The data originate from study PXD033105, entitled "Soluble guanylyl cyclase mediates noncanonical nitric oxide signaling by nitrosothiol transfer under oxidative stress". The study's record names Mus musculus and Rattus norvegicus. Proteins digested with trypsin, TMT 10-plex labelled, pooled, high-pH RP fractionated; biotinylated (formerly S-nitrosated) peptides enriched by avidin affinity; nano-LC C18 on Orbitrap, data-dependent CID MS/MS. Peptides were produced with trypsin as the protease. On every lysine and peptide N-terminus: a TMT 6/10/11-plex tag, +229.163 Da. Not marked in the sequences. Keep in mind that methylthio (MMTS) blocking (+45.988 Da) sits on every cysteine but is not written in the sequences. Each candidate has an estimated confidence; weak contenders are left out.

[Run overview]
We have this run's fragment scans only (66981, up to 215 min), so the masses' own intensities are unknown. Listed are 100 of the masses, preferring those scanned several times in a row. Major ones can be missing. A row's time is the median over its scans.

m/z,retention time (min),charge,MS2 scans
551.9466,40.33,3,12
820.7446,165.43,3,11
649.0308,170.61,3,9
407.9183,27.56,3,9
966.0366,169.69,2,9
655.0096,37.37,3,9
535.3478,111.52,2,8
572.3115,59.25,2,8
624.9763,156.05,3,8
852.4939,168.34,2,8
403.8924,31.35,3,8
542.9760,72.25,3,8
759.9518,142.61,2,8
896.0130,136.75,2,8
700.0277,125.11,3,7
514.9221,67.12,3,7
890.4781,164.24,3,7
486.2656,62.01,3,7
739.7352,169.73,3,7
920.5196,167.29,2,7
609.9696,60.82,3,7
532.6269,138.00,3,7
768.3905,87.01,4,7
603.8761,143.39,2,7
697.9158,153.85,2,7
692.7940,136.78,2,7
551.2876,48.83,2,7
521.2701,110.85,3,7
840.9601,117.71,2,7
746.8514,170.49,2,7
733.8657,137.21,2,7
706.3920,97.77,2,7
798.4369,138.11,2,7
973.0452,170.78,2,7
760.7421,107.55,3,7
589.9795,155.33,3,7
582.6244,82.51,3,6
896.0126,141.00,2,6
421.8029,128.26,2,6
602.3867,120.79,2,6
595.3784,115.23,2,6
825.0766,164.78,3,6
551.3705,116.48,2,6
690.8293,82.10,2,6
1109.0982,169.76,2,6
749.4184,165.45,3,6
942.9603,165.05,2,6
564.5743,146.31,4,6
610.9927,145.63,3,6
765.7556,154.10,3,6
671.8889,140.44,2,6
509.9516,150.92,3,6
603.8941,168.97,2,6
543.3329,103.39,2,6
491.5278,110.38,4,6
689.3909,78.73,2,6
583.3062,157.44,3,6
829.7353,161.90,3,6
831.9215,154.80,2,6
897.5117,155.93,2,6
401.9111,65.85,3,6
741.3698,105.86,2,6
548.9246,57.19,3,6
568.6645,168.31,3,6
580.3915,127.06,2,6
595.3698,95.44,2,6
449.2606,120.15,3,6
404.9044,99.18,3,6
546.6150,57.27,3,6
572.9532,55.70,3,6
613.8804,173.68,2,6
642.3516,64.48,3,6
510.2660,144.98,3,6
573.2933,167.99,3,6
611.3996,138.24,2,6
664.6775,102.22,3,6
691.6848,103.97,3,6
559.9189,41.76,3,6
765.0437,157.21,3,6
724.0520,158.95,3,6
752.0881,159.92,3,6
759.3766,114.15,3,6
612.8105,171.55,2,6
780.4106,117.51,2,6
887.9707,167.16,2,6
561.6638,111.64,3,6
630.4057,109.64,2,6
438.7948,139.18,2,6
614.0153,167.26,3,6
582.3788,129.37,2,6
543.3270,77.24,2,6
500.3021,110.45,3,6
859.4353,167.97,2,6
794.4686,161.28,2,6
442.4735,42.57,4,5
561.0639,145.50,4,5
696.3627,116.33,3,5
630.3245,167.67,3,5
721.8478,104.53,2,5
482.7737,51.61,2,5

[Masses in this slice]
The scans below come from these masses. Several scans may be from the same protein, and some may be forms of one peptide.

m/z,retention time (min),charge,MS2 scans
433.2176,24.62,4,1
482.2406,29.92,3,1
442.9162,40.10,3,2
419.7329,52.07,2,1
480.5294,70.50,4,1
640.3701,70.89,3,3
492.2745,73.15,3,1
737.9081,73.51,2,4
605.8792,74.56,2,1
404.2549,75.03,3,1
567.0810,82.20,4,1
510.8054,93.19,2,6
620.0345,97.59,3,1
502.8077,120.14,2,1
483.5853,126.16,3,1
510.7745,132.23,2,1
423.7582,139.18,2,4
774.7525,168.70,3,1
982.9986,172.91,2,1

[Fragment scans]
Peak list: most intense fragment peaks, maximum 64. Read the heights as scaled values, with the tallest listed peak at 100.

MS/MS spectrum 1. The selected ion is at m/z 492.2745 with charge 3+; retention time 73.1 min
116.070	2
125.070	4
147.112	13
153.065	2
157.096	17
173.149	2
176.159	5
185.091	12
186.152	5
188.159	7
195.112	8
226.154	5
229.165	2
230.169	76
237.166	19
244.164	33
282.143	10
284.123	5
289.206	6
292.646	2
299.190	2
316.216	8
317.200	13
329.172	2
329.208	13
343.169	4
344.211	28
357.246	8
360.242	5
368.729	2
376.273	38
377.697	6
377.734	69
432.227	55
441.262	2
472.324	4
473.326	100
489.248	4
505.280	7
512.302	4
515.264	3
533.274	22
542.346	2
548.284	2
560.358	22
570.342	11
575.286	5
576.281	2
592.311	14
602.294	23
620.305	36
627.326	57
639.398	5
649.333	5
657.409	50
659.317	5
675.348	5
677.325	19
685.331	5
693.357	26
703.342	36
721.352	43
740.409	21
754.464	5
Hits:
  SDTSTPPSPK - almost certain, 99%
Protein: Calnexin (Canx, P35565, Rattus norvegicus)
Ion assignments: y2 473.326 | whole tag 230.169 | y5++ 377.734 | b2 432.227 | y4 657.409 | b5 721.352 | y1 376.273 | b4 620.305 | b5-H2O 703.342 | a5 693.357 | b4-H2O 602.294 | y3 560.358 | b3 533.274 | y2++ 237.166 | internal PS-CO 157.096 | a4 592.311 | y4++ 329.208 | b1 317.200 | internal PS 185.091 | internal PPS 282.143 | internal PP 195.112 | a3 505.280 | a1 289.206 | y4-H2O 639.398 | y5 754.464 | b3-H2O 515.264 | y5-H2O++ 368.729 | y3-H2O 542.346

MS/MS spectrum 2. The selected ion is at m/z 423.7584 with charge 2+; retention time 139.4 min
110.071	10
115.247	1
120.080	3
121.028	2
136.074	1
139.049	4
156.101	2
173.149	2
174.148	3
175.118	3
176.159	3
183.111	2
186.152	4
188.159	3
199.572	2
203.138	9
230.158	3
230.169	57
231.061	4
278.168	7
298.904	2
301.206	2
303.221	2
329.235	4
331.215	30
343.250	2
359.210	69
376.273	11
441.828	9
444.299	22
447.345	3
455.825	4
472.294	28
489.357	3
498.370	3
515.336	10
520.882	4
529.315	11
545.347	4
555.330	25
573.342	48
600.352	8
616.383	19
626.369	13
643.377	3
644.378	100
Hits: unknown

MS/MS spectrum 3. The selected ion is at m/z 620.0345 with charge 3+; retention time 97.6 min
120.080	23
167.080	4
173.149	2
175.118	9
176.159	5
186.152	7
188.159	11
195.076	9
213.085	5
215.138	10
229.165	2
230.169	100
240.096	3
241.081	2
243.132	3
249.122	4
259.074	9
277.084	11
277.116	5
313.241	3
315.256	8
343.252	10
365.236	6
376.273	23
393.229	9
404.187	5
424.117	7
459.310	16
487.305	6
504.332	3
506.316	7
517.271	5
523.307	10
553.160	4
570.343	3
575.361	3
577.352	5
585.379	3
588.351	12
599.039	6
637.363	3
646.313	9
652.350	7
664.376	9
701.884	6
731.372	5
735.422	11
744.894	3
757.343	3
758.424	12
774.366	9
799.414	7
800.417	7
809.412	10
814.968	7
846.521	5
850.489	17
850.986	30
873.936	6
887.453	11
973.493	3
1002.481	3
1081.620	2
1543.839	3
Hits: unidentified

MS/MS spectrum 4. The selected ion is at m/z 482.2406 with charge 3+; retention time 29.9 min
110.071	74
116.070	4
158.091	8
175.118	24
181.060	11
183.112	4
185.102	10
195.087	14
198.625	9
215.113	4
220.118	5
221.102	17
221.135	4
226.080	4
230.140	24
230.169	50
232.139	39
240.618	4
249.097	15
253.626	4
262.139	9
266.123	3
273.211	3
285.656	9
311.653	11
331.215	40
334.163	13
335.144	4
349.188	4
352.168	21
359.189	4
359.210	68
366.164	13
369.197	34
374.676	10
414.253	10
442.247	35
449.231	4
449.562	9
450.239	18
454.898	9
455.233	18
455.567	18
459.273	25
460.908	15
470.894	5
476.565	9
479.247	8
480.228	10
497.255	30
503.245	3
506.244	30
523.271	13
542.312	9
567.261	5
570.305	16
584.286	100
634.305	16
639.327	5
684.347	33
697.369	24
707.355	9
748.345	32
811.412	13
Hits:
  EM[+15.9949]QNLSQHGR - almost certain, 99%
Protein: Secretory carrier-associated membrane protein 1 (Scamp1, P56603, Rattus norvegicus)
Ion assignments: y5 584.286 | imm(H) 110.071 | b1 359.210 | whole tag 230.169 | a1 331.215 | y2 232.139 | b2-CH4SO 442.247 | y3 369.197 | b4-CH4SO 684.347 | b4 748.345 | b2 506.244 | y4 497.255 | y6 697.369 | y1 175.118 | y3-NH3 352.168 | b3 634.305 | b3-CH4SO 570.305 | precursor-CH4SO+++ 460.908 | internal HG 195.087 | y7 811.412 | y3++ 185.102 | y4-NH3 480.228 | precursor-NH3+++ 476.565 | y1-NH3 158.091 | y4-H2O 479.247 | y5-NH3 567.261 | y4-NH3++ 240.618 | y2-NH3 215.113 | y6++ 349.188 | internal QH 266.123

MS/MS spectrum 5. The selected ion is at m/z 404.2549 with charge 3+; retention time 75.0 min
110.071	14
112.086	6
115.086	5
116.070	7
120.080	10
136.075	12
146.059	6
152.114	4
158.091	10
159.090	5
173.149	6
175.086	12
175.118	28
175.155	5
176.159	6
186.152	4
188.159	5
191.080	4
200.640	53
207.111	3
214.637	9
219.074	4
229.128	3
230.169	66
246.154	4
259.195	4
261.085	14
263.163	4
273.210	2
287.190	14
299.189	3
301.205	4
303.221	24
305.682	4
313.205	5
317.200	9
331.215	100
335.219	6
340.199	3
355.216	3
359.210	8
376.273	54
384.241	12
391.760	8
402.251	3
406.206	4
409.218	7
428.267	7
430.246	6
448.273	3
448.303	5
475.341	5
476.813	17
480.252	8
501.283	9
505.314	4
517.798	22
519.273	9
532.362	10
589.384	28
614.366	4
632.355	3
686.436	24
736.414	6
Hits:
  TPPPGGVK - almost certain, 99%
Protein: Secretory carrier-associated membrane protein 1 (Scamp1, P56603, Rattus norvegicus)
Ion assignments: b1 331.215 | whole tag 230.169 | y1 376.273 | y4 589.384 | a1 303.221 | y5 686.436 | y3 532.362 | b2 428.267 | b6 736.414 | y2 475.341 | internal PPPGG 406.206

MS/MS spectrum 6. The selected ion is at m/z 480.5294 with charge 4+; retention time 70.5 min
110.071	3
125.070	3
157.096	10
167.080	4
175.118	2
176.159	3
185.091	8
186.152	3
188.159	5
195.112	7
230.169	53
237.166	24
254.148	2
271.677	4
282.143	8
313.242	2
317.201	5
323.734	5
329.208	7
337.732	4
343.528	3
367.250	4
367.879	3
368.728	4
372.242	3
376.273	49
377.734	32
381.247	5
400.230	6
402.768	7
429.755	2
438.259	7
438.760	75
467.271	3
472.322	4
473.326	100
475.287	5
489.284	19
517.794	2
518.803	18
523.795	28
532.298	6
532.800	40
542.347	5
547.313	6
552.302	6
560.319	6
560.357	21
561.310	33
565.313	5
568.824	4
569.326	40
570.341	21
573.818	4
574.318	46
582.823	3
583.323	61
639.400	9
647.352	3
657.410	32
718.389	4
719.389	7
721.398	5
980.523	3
Against scan 1, this peptide measures about 444.29 Da heavier. Recurring here: that scan's b1, y1, y2, y2++, y3, y4, y4++ and y5++.
Hits:
  SKSDTSTPPSPK - almost certain, 99%
Protein: Calnexin (Canx, P35565, Rattus norvegicus)
Ion assignments: y2 473.326 | b4++ 438.760 | b7++ 583.323 | whole tag 230.169 | y1 376.273 | b7-H2O++ 574.318 | b6++ 532.800 | y5++ 377.734 | y4 657.410 | b6-H2O++ 523.795 | y2++ 237.166 | y3 560.357 | b5++ 489.284 | internal PS-CO 157.096 | y4-H2O 639.400 | internal PPS 282.143 | internal PS 185.091 | y4++ 329.208 | internal PP 195.112 | internal KSD 560.319 | y3-H2O 542.347 | b1 317.201 | b3++ 381.247 | y3-H2O++ 271.677 | internal PS-H2O 167.080 | y5-H2O++ 368.728 | b2++ 337.732 | b3-H2O++ 372.242 | b4-H2O++ 429.755

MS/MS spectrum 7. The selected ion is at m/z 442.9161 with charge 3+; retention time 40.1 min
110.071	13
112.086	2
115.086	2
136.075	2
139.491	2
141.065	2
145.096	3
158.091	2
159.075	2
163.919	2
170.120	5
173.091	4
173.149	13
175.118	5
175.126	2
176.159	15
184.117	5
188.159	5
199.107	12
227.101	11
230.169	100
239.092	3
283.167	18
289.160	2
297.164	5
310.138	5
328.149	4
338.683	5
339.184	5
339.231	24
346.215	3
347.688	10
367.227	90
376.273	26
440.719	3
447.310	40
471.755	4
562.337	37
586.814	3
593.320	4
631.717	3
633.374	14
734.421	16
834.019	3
Hits:
  HPETADAK - almost certain, 99%
Protein: Trans-Golgi network integral membrane protein TGN38 (Ttgn1, P19814, Rattus norvegicus)
Ion assignments: whole tag 230.169 | b1 367.227 | y2 447.310 | y3 562.337 | y1 376.273 | a1 339.231 | y5 734.421 | y4 633.374 | imm(H) 110.071 | internal PE-CO 199.107 | internal PE 227.101 | b4++ 347.688 | b4-H2O++ 338.683 | b3++ 297.164 | b1++ 184.117 | internal PET-H2O 310.138 | internal TA 173.091 | internal PET 328.149 | b3 593.320 | y7-H2O++ 471.755 | b6++ 440.719 | internal TA-CO 145.096

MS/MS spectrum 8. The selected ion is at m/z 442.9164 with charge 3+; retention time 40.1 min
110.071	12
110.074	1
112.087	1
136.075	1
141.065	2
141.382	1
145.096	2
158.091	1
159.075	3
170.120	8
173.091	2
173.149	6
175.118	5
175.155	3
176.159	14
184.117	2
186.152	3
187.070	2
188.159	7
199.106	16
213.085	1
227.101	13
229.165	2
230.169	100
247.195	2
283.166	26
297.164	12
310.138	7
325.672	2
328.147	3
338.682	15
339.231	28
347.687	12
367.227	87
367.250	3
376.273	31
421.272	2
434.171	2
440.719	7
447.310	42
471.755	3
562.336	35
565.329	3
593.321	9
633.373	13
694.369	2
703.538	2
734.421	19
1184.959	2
The same precursor as scan 7 and at about the same time. The peaks in common include that scan's b3++, b4++, b6++, y1, y2, y3, y4 and y5.
Hits:
  HPETADAK - almost certain, 99%
Protein: Trans-Golgi network integral membrane protein TGN38 (Ttgn1, P19814, Rattus norvegicus)
Ion assignments: whole tag 230.169 | b1 367.227 | y2 447.310 | y3 562.336 | y1 376.273 | a1 339.231 | y5 734.421 | internal PE-CO 199.106 | b4-H2O++ 338.682 | y4 633.373 | internal PE 227.101 | b4++ 347.687 | imm(H) 110.071 | b3++ 297.164 | b3 593.321 | b6++ 440.719 | internal PET-H2O 310.138 | a3 565.329 | internal PET 328.147 | y7-H2O++ 471.755 | internal AD-CO 159.075 | b1++ 184.117 | internal TA-CO 145.096 | b4 694.369 | internal AD 187.070 | internal TA 173.091

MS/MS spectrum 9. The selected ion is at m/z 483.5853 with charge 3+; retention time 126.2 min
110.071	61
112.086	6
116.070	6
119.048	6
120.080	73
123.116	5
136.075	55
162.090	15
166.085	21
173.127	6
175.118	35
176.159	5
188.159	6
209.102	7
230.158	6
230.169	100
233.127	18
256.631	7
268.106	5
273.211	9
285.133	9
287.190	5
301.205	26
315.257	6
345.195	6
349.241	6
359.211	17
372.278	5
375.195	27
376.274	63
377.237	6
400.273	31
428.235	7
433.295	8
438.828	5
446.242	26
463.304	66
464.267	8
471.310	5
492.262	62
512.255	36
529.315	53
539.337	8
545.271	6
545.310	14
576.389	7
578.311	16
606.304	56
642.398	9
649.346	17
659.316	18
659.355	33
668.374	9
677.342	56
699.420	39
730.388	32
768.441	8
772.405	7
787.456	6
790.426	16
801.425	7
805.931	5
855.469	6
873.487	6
Hits:
  FDNALFHAER - almost certain, 99%
Protein: Amyloid protein-binding protein 2 (Appbp2, A5HK05, Rattus norvegicus)
Ion assignments: whole tag 230.169 | imm(F) 120.080 | b2 492.262 | imm(H) 110.071 | b4 677.342 | b3 606.304 | y4 512.255 | y1 175.118 | y3 375.195 | y5 659.316 | a4 649.346 | a3 578.311 | b5 790.426 | a2 464.267 | y6 772.405 | y4++ 256.631 | a1 349.241 | b1 377.237 | imm(R-NH3) 112.086

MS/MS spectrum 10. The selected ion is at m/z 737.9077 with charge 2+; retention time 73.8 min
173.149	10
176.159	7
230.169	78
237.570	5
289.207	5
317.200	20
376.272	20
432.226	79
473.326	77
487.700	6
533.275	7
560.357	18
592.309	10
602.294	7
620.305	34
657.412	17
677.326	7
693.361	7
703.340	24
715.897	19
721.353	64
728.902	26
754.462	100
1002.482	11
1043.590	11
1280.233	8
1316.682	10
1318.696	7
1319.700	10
The same neutral mass as scan 1, at another charge. Recurring here: that scan's b3, b4, b5, y1, y2, y3, y4 and y5.
Hits:
  SDTSTPPSPK - almost certain, 99%
Protein: Calnexin (Canx, P35565, Rattus norvegicus)
Ion assignments: y5 754.462 | b2 432.226 | whole tag 230.169 | y2 473.326 | b5 721.353 | b4 620.305 | precursor-H2O++ 728.902 | b5-H2O 703.340 | y1 376.272 | b1 317.200 | y3 560.357 | y4 657.412 | b8 1002.482 | y8 1043.590 | a4 592.309 | b4-H2O 602.294 | a5 693.361 | b3 533.275 | a1 289.207

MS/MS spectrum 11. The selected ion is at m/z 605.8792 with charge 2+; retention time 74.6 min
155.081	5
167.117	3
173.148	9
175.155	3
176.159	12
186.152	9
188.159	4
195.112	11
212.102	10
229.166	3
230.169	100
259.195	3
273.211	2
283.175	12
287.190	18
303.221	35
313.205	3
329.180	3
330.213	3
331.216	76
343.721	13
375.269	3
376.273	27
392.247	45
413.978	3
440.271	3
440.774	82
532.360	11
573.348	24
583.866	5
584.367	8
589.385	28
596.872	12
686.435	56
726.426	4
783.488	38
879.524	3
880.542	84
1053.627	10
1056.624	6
The same neutral mass as scan 5, at another charge and at about the same time. The peaks in common include scan 5's b1, y1, y3, y4 and y5.
Hits:
  TPPPGGVK - almost certain, 99%
Protein: Secretory carrier-associated membrane protein 1 (Scamp1, P56603, Rattus norvegicus)
Ion assignments: whole tag 230.169 | y7 880.542 | y7++ 440.774 | b1 331.216 | y5 686.435 | y6++ 392.247 | y6 783.488 | a1 303.221 | y4 589.385 | y1 376.273 | y5++ 343.721 | precursor-H2O++ 596.872 | internal PP 195.112 | y3 532.360 | internal PGG 212.102 | internal PG 155.081 | internal PP-CO 167.117

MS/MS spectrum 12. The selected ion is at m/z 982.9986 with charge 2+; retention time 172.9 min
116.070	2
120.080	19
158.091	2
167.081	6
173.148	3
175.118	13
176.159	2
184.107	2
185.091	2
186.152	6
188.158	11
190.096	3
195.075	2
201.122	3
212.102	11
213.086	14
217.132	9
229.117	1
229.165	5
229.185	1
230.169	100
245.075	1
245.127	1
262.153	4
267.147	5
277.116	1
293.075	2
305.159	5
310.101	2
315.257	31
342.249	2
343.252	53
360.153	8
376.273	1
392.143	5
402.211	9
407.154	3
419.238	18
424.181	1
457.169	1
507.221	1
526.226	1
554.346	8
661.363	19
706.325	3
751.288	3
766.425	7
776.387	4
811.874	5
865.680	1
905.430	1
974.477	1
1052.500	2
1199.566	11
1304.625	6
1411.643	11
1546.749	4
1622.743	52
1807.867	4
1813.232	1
Hits:
  IPNPDFFEDLEPFR - almost certain, 99%
Protein: Calnexin (Canx, P35565, Rattus norvegicus)
Ion assignments: whole tag 230.169 | b1 343.252 | y13 1622.743 | a1 315.257 | y5 661.363 | imm(F) 120.080 | y3 419.238 | internal PD 213.086 | y1 175.118 | internal PN 212.102 | y9 1199.566 | y11 1411.643 | y3-NH3 402.211 | internal PF-CO 217.132 | b3 554.346 | internal PDF 360.153 | b5 766.425 | b9 1304.625 | y2-NH3 305.159 | internal FED 392.143 | y13++ 811.874 | y6 776.387 | b11 1546.749 | y11++ 706.325 | internal PDFFED 751.288 | internal DL-CO 201.122 | internal PD-CO 185.091 | y1-NH3 158.091 | y8 1052.500 | internal PN-CO 184.107 | precursor-NH3++ 974.477 | y7 905.430 | internal DL 229.117 | internal PF 245.127 | internal FE 277.116 | internal ED 245.075 | internal FFE 424.181 | internal PDFF 507.221

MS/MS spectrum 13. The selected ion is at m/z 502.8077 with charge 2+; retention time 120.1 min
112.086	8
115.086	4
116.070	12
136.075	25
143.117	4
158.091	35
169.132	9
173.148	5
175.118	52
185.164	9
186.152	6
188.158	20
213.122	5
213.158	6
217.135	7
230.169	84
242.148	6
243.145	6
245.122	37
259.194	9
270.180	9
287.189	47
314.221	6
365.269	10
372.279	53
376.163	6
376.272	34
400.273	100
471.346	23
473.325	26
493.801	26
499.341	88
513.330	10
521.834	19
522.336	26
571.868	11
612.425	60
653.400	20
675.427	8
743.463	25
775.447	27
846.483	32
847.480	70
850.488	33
Hits:
  GLVLMSR - almost certain, 98%
Protein: Calnexin (Canx, P35565, Rattus norvegicus)
Ion assignments: b2 400.273 | b3 499.341 | whole tag 230.169 | b4 612.425 | a2 372.279 | y1 175.118 | b1 287.189 | y2-NH3 245.122 | y1-NH3 158.091 | precursor-H2O++ 493.801 | b5 743.463 | a3 471.346 | a1 259.194 | internal LV-CO 185.164 | imm(R-NH3) 112.086 | y3-NH3 376.163 | internal LV 213.158

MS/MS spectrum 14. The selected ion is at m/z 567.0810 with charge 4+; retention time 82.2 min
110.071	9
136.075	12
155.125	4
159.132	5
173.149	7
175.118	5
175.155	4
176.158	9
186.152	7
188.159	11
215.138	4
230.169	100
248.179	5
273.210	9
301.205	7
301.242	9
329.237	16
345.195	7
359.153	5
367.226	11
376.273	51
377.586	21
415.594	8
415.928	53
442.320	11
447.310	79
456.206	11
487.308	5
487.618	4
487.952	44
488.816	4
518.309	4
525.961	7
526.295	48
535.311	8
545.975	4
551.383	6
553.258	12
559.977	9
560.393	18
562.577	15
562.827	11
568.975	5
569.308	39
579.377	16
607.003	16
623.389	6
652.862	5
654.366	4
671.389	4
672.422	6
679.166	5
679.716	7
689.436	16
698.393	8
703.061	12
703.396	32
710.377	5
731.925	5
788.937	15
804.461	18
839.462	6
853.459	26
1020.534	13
Hits:
  AKKDDTDDEIAK - almost certain, 99%
Protein: Calnexin (Canx, P35565, Rattus norvegicus)
Ion assignments: whole tag 230.169 | y2 447.310 | b5+++ 415.928 | y1 376.273 | b8+++ 526.295 | b7+++ 487.952 | b9+++ 569.308 | b9++ 853.459 | b4+++ 377.586 | y5 804.461 | y3 560.393 | y4 689.436 | b10+++ 607.003 | b8++ 788.937 | precursor-H2O++++ 562.577 | y7 1020.534 | precursor-NH3++++ 562.827 | a1 273.210 | b1 301.205 | b5++ 623.389

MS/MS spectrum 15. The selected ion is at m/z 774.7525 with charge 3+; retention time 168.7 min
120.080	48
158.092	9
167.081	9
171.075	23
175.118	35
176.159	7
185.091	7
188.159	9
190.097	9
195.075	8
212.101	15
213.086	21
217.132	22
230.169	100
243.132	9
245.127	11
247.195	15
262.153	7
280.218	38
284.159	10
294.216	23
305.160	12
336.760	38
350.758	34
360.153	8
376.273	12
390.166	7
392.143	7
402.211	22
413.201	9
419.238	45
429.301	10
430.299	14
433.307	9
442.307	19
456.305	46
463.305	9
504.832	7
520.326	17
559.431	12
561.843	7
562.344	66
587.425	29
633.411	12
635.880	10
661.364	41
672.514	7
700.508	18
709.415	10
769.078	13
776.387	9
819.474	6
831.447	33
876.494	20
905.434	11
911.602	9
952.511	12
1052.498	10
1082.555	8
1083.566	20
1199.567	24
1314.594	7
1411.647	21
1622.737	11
Against scan 12, the neutral mass is about 357.25 Da heavier. Shared peaks include scan 12's y3, y5, y6, y7, y8, y9, y11 and y13. Shifted by that mass: scan 12's b1 to 700.508 (b2 here), b3 to 911.602 (b4 here).
Hits:
  KIPNPDFFEDLEPFR - almost certain, 99%
Protein: Calnexin (Canx, P35565, Rattus norvegicus)
Ion assignments: whole tag 230.169 | b6++ 562.344 | imm(F) 120.080 | b4++ 456.305 | y3 419.238 | y5 661.364 | y1 175.118 | b2++ 350.758 | b10++ 831.447 | b1 587.425 | y9 1199.567 | b1++ 294.216 | internal PF-CO 217.132 | y3-NH3 402.211 | internal PD 213.086 | y11 1411.647 | b2 700.508 | internal PN 212.101 | precursor-NH3+++ 769.078 | b12++ 952.511 | y2-NH3 305.160 | a1 559.431 | y13 1622.737 | y7 905.434 | internal PF 245.127 | b8++ 709.415 | b7++ 635.880 | y8 1052.498 | y6 776.387 | y1-NH3 158.092 | b4 911.602 | internal LE 243.132 | internal PDF 360.153 | b5++ 504.832 | internal FED 392.143 | internal PD-CO 185.091 | a2 672.514 | y10 1314.594

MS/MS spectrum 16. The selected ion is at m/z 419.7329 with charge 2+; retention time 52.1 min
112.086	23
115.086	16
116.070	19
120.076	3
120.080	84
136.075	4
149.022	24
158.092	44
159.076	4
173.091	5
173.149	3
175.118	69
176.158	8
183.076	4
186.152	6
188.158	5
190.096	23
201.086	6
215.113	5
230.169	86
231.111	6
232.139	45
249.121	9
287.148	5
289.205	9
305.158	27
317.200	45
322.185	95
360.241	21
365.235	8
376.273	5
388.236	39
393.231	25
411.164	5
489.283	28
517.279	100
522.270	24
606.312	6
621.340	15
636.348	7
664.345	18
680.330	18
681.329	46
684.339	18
Hits: none found

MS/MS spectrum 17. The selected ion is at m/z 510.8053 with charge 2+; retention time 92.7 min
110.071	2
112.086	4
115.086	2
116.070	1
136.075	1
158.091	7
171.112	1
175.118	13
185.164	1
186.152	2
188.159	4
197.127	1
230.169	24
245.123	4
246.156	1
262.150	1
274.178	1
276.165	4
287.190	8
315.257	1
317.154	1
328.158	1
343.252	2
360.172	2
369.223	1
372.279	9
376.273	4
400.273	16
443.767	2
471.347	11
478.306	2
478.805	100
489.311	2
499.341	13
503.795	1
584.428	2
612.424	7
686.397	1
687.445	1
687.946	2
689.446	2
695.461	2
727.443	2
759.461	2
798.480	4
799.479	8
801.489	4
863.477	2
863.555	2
Compared with scan 13, this peptide measures about 16.00 Da heavier. Recurring here: that scan's b1, b2, b3, b4 and y1. Shifted by that mass: scan 13's b5 to 759.461.
Hits:
  GLVLM[+15.9949]SR - almost certain, 99%
Protein: Calnexin (Canx, P35565, Rattus norvegicus)
Ion assignments: precursor-CH4SO++ 478.805 | whole tag 230.169 | b2 400.273 | y1 175.118 | b3 499.341 | a3 471.347 | a2 372.279 | b1 287.190 | b4 612.424 | y1-NH3 158.091 | y2-NH3 245.123 | imm(R-NH3) 112.086 | a4 584.428 | b5-CH4SO 695.461 | b5 759.461 | y2 262.150

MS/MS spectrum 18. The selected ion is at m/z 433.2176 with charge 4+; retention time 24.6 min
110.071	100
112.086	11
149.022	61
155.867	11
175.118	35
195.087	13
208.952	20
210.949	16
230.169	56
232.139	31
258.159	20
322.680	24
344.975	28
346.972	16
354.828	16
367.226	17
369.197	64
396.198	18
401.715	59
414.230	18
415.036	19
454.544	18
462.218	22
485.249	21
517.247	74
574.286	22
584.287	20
Compared with scan 4, this peptide measures about 285.14 Da heavier. Recurring here: that scan's y1, y2, y3 and y5.
Hits:
  EREM[+15.9949]QNLSQHGR - almost certain, 99%
Protein: Secretory carrier-associated membrane protein 1 (Scamp1, P56603, Rattus norvegicus)
Ion assignments: imm(H) 110.071 | b6++ 517.247 | y3 369.197 | whole tag 230.169 | y1 175.118 | y2 232.139 | b3++ 322.680 | y5 584.287 | b2++ 258.159 | b4++ 396.198 | internal HG 195.087 | imm(R-NH3) 112.086

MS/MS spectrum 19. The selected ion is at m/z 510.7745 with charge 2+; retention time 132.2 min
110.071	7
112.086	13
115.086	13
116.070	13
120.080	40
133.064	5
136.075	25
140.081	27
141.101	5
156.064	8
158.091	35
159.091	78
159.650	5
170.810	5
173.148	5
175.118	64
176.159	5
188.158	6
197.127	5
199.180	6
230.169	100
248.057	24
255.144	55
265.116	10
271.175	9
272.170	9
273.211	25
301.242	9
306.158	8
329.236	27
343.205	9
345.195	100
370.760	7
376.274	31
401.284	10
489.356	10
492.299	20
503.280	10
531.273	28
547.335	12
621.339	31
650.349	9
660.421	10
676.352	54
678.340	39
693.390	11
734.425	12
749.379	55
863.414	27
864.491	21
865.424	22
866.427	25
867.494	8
Hits: none found

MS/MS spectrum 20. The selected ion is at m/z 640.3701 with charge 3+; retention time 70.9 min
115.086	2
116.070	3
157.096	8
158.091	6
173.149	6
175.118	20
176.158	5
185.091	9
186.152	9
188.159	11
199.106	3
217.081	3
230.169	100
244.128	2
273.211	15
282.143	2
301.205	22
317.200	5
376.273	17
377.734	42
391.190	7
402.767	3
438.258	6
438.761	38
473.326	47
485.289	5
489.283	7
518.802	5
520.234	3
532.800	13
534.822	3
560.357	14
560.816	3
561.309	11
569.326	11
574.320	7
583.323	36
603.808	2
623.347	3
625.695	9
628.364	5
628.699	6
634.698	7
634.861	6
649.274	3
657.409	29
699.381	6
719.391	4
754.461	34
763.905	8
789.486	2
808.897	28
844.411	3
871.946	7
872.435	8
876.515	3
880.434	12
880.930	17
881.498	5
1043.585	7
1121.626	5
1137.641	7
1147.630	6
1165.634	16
Same neutral mass as scan 6, at another charge and at about the same time. Shared peaks include scan 6's b5++, b6++, b7++, y1, y2, y3, y4 and y5++.
Hits:
  SKSDTSTPPSPK - almost certain, 99%
Protein: Calnexin (Canx, P35565, Rattus norvegicus)
Ion assignments: whole tag 230.169 | y2 473.326 | y5++ 377.734 | b4++ 438.761 | b7++ 583.323 | y5 754.461 | y4 657.409 | y1 376.273 | b7 1165.634 | y3 560.357 | b6++ 532.800 | internal PS 185.091 | internal PS-CO 157.096 | b11-NH3++ 763.905 | b7-H2O++ 574.320 | a7 1137.641 | y8 1043.585 | b5++ 489.283 | precursor-NH3+++ 634.698 | b7-H2O 1147.630 | b1 317.200 | b4 876.515 | internal TP 199.106 | internal DT 217.081 | internal PPS 282.143

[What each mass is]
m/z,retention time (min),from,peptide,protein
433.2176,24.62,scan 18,EREM[+15.9949]QNLSQHGR,Scamp1
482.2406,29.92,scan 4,EM[+15.9949]QNLSQHGR,Scamp1
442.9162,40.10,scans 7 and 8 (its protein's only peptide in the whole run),HPETADAK,Ttgn1 (rests on one peptide)
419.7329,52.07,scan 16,unassigned,-
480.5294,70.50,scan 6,SKSDTSTPPSPK,Canx
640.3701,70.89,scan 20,SKSDTSTPPSPK,Canx
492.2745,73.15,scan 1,SDTSTPPSPK,Canx
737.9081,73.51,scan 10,SDTSTPPSPK,Canx
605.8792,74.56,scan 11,TPPPGGVK,Scamp1
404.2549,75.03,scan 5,TPPPGGVK,Scamp1
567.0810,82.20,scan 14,AKKDDTDDEIAK,Canx
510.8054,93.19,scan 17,GLVLM[+15.9949]SR,Canx
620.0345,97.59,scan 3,unassigned,-
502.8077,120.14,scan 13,GLVLMSR,Canx
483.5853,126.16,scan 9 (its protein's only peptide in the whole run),FDNALFHAER,Appbp2 (rests on one peptide)
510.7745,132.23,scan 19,unassigned,-
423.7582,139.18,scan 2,unassigned,-
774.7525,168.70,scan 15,KIPNPDFFEDLEPFR,Canx
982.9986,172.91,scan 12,IPNPDFFEDLEPFR,Canx

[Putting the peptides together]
- Scans 1, 6, 10, 12, 13, 14, 15, 17 and 20: 6 peptides of Calnexin (Canx, P35565, Rattus norvegicus). These scans cover residues 47-58, 89-100, 120-126 and 402-416 of its 591 residues.
- Scans 4, 5, 11 and 18: 3 peptides of Secretory carrier-associated membrane protein 1 (Scamp1, P56603, Rattus norvegicus). These scans cover residues 45-52 and 105-116 of its 338 residues.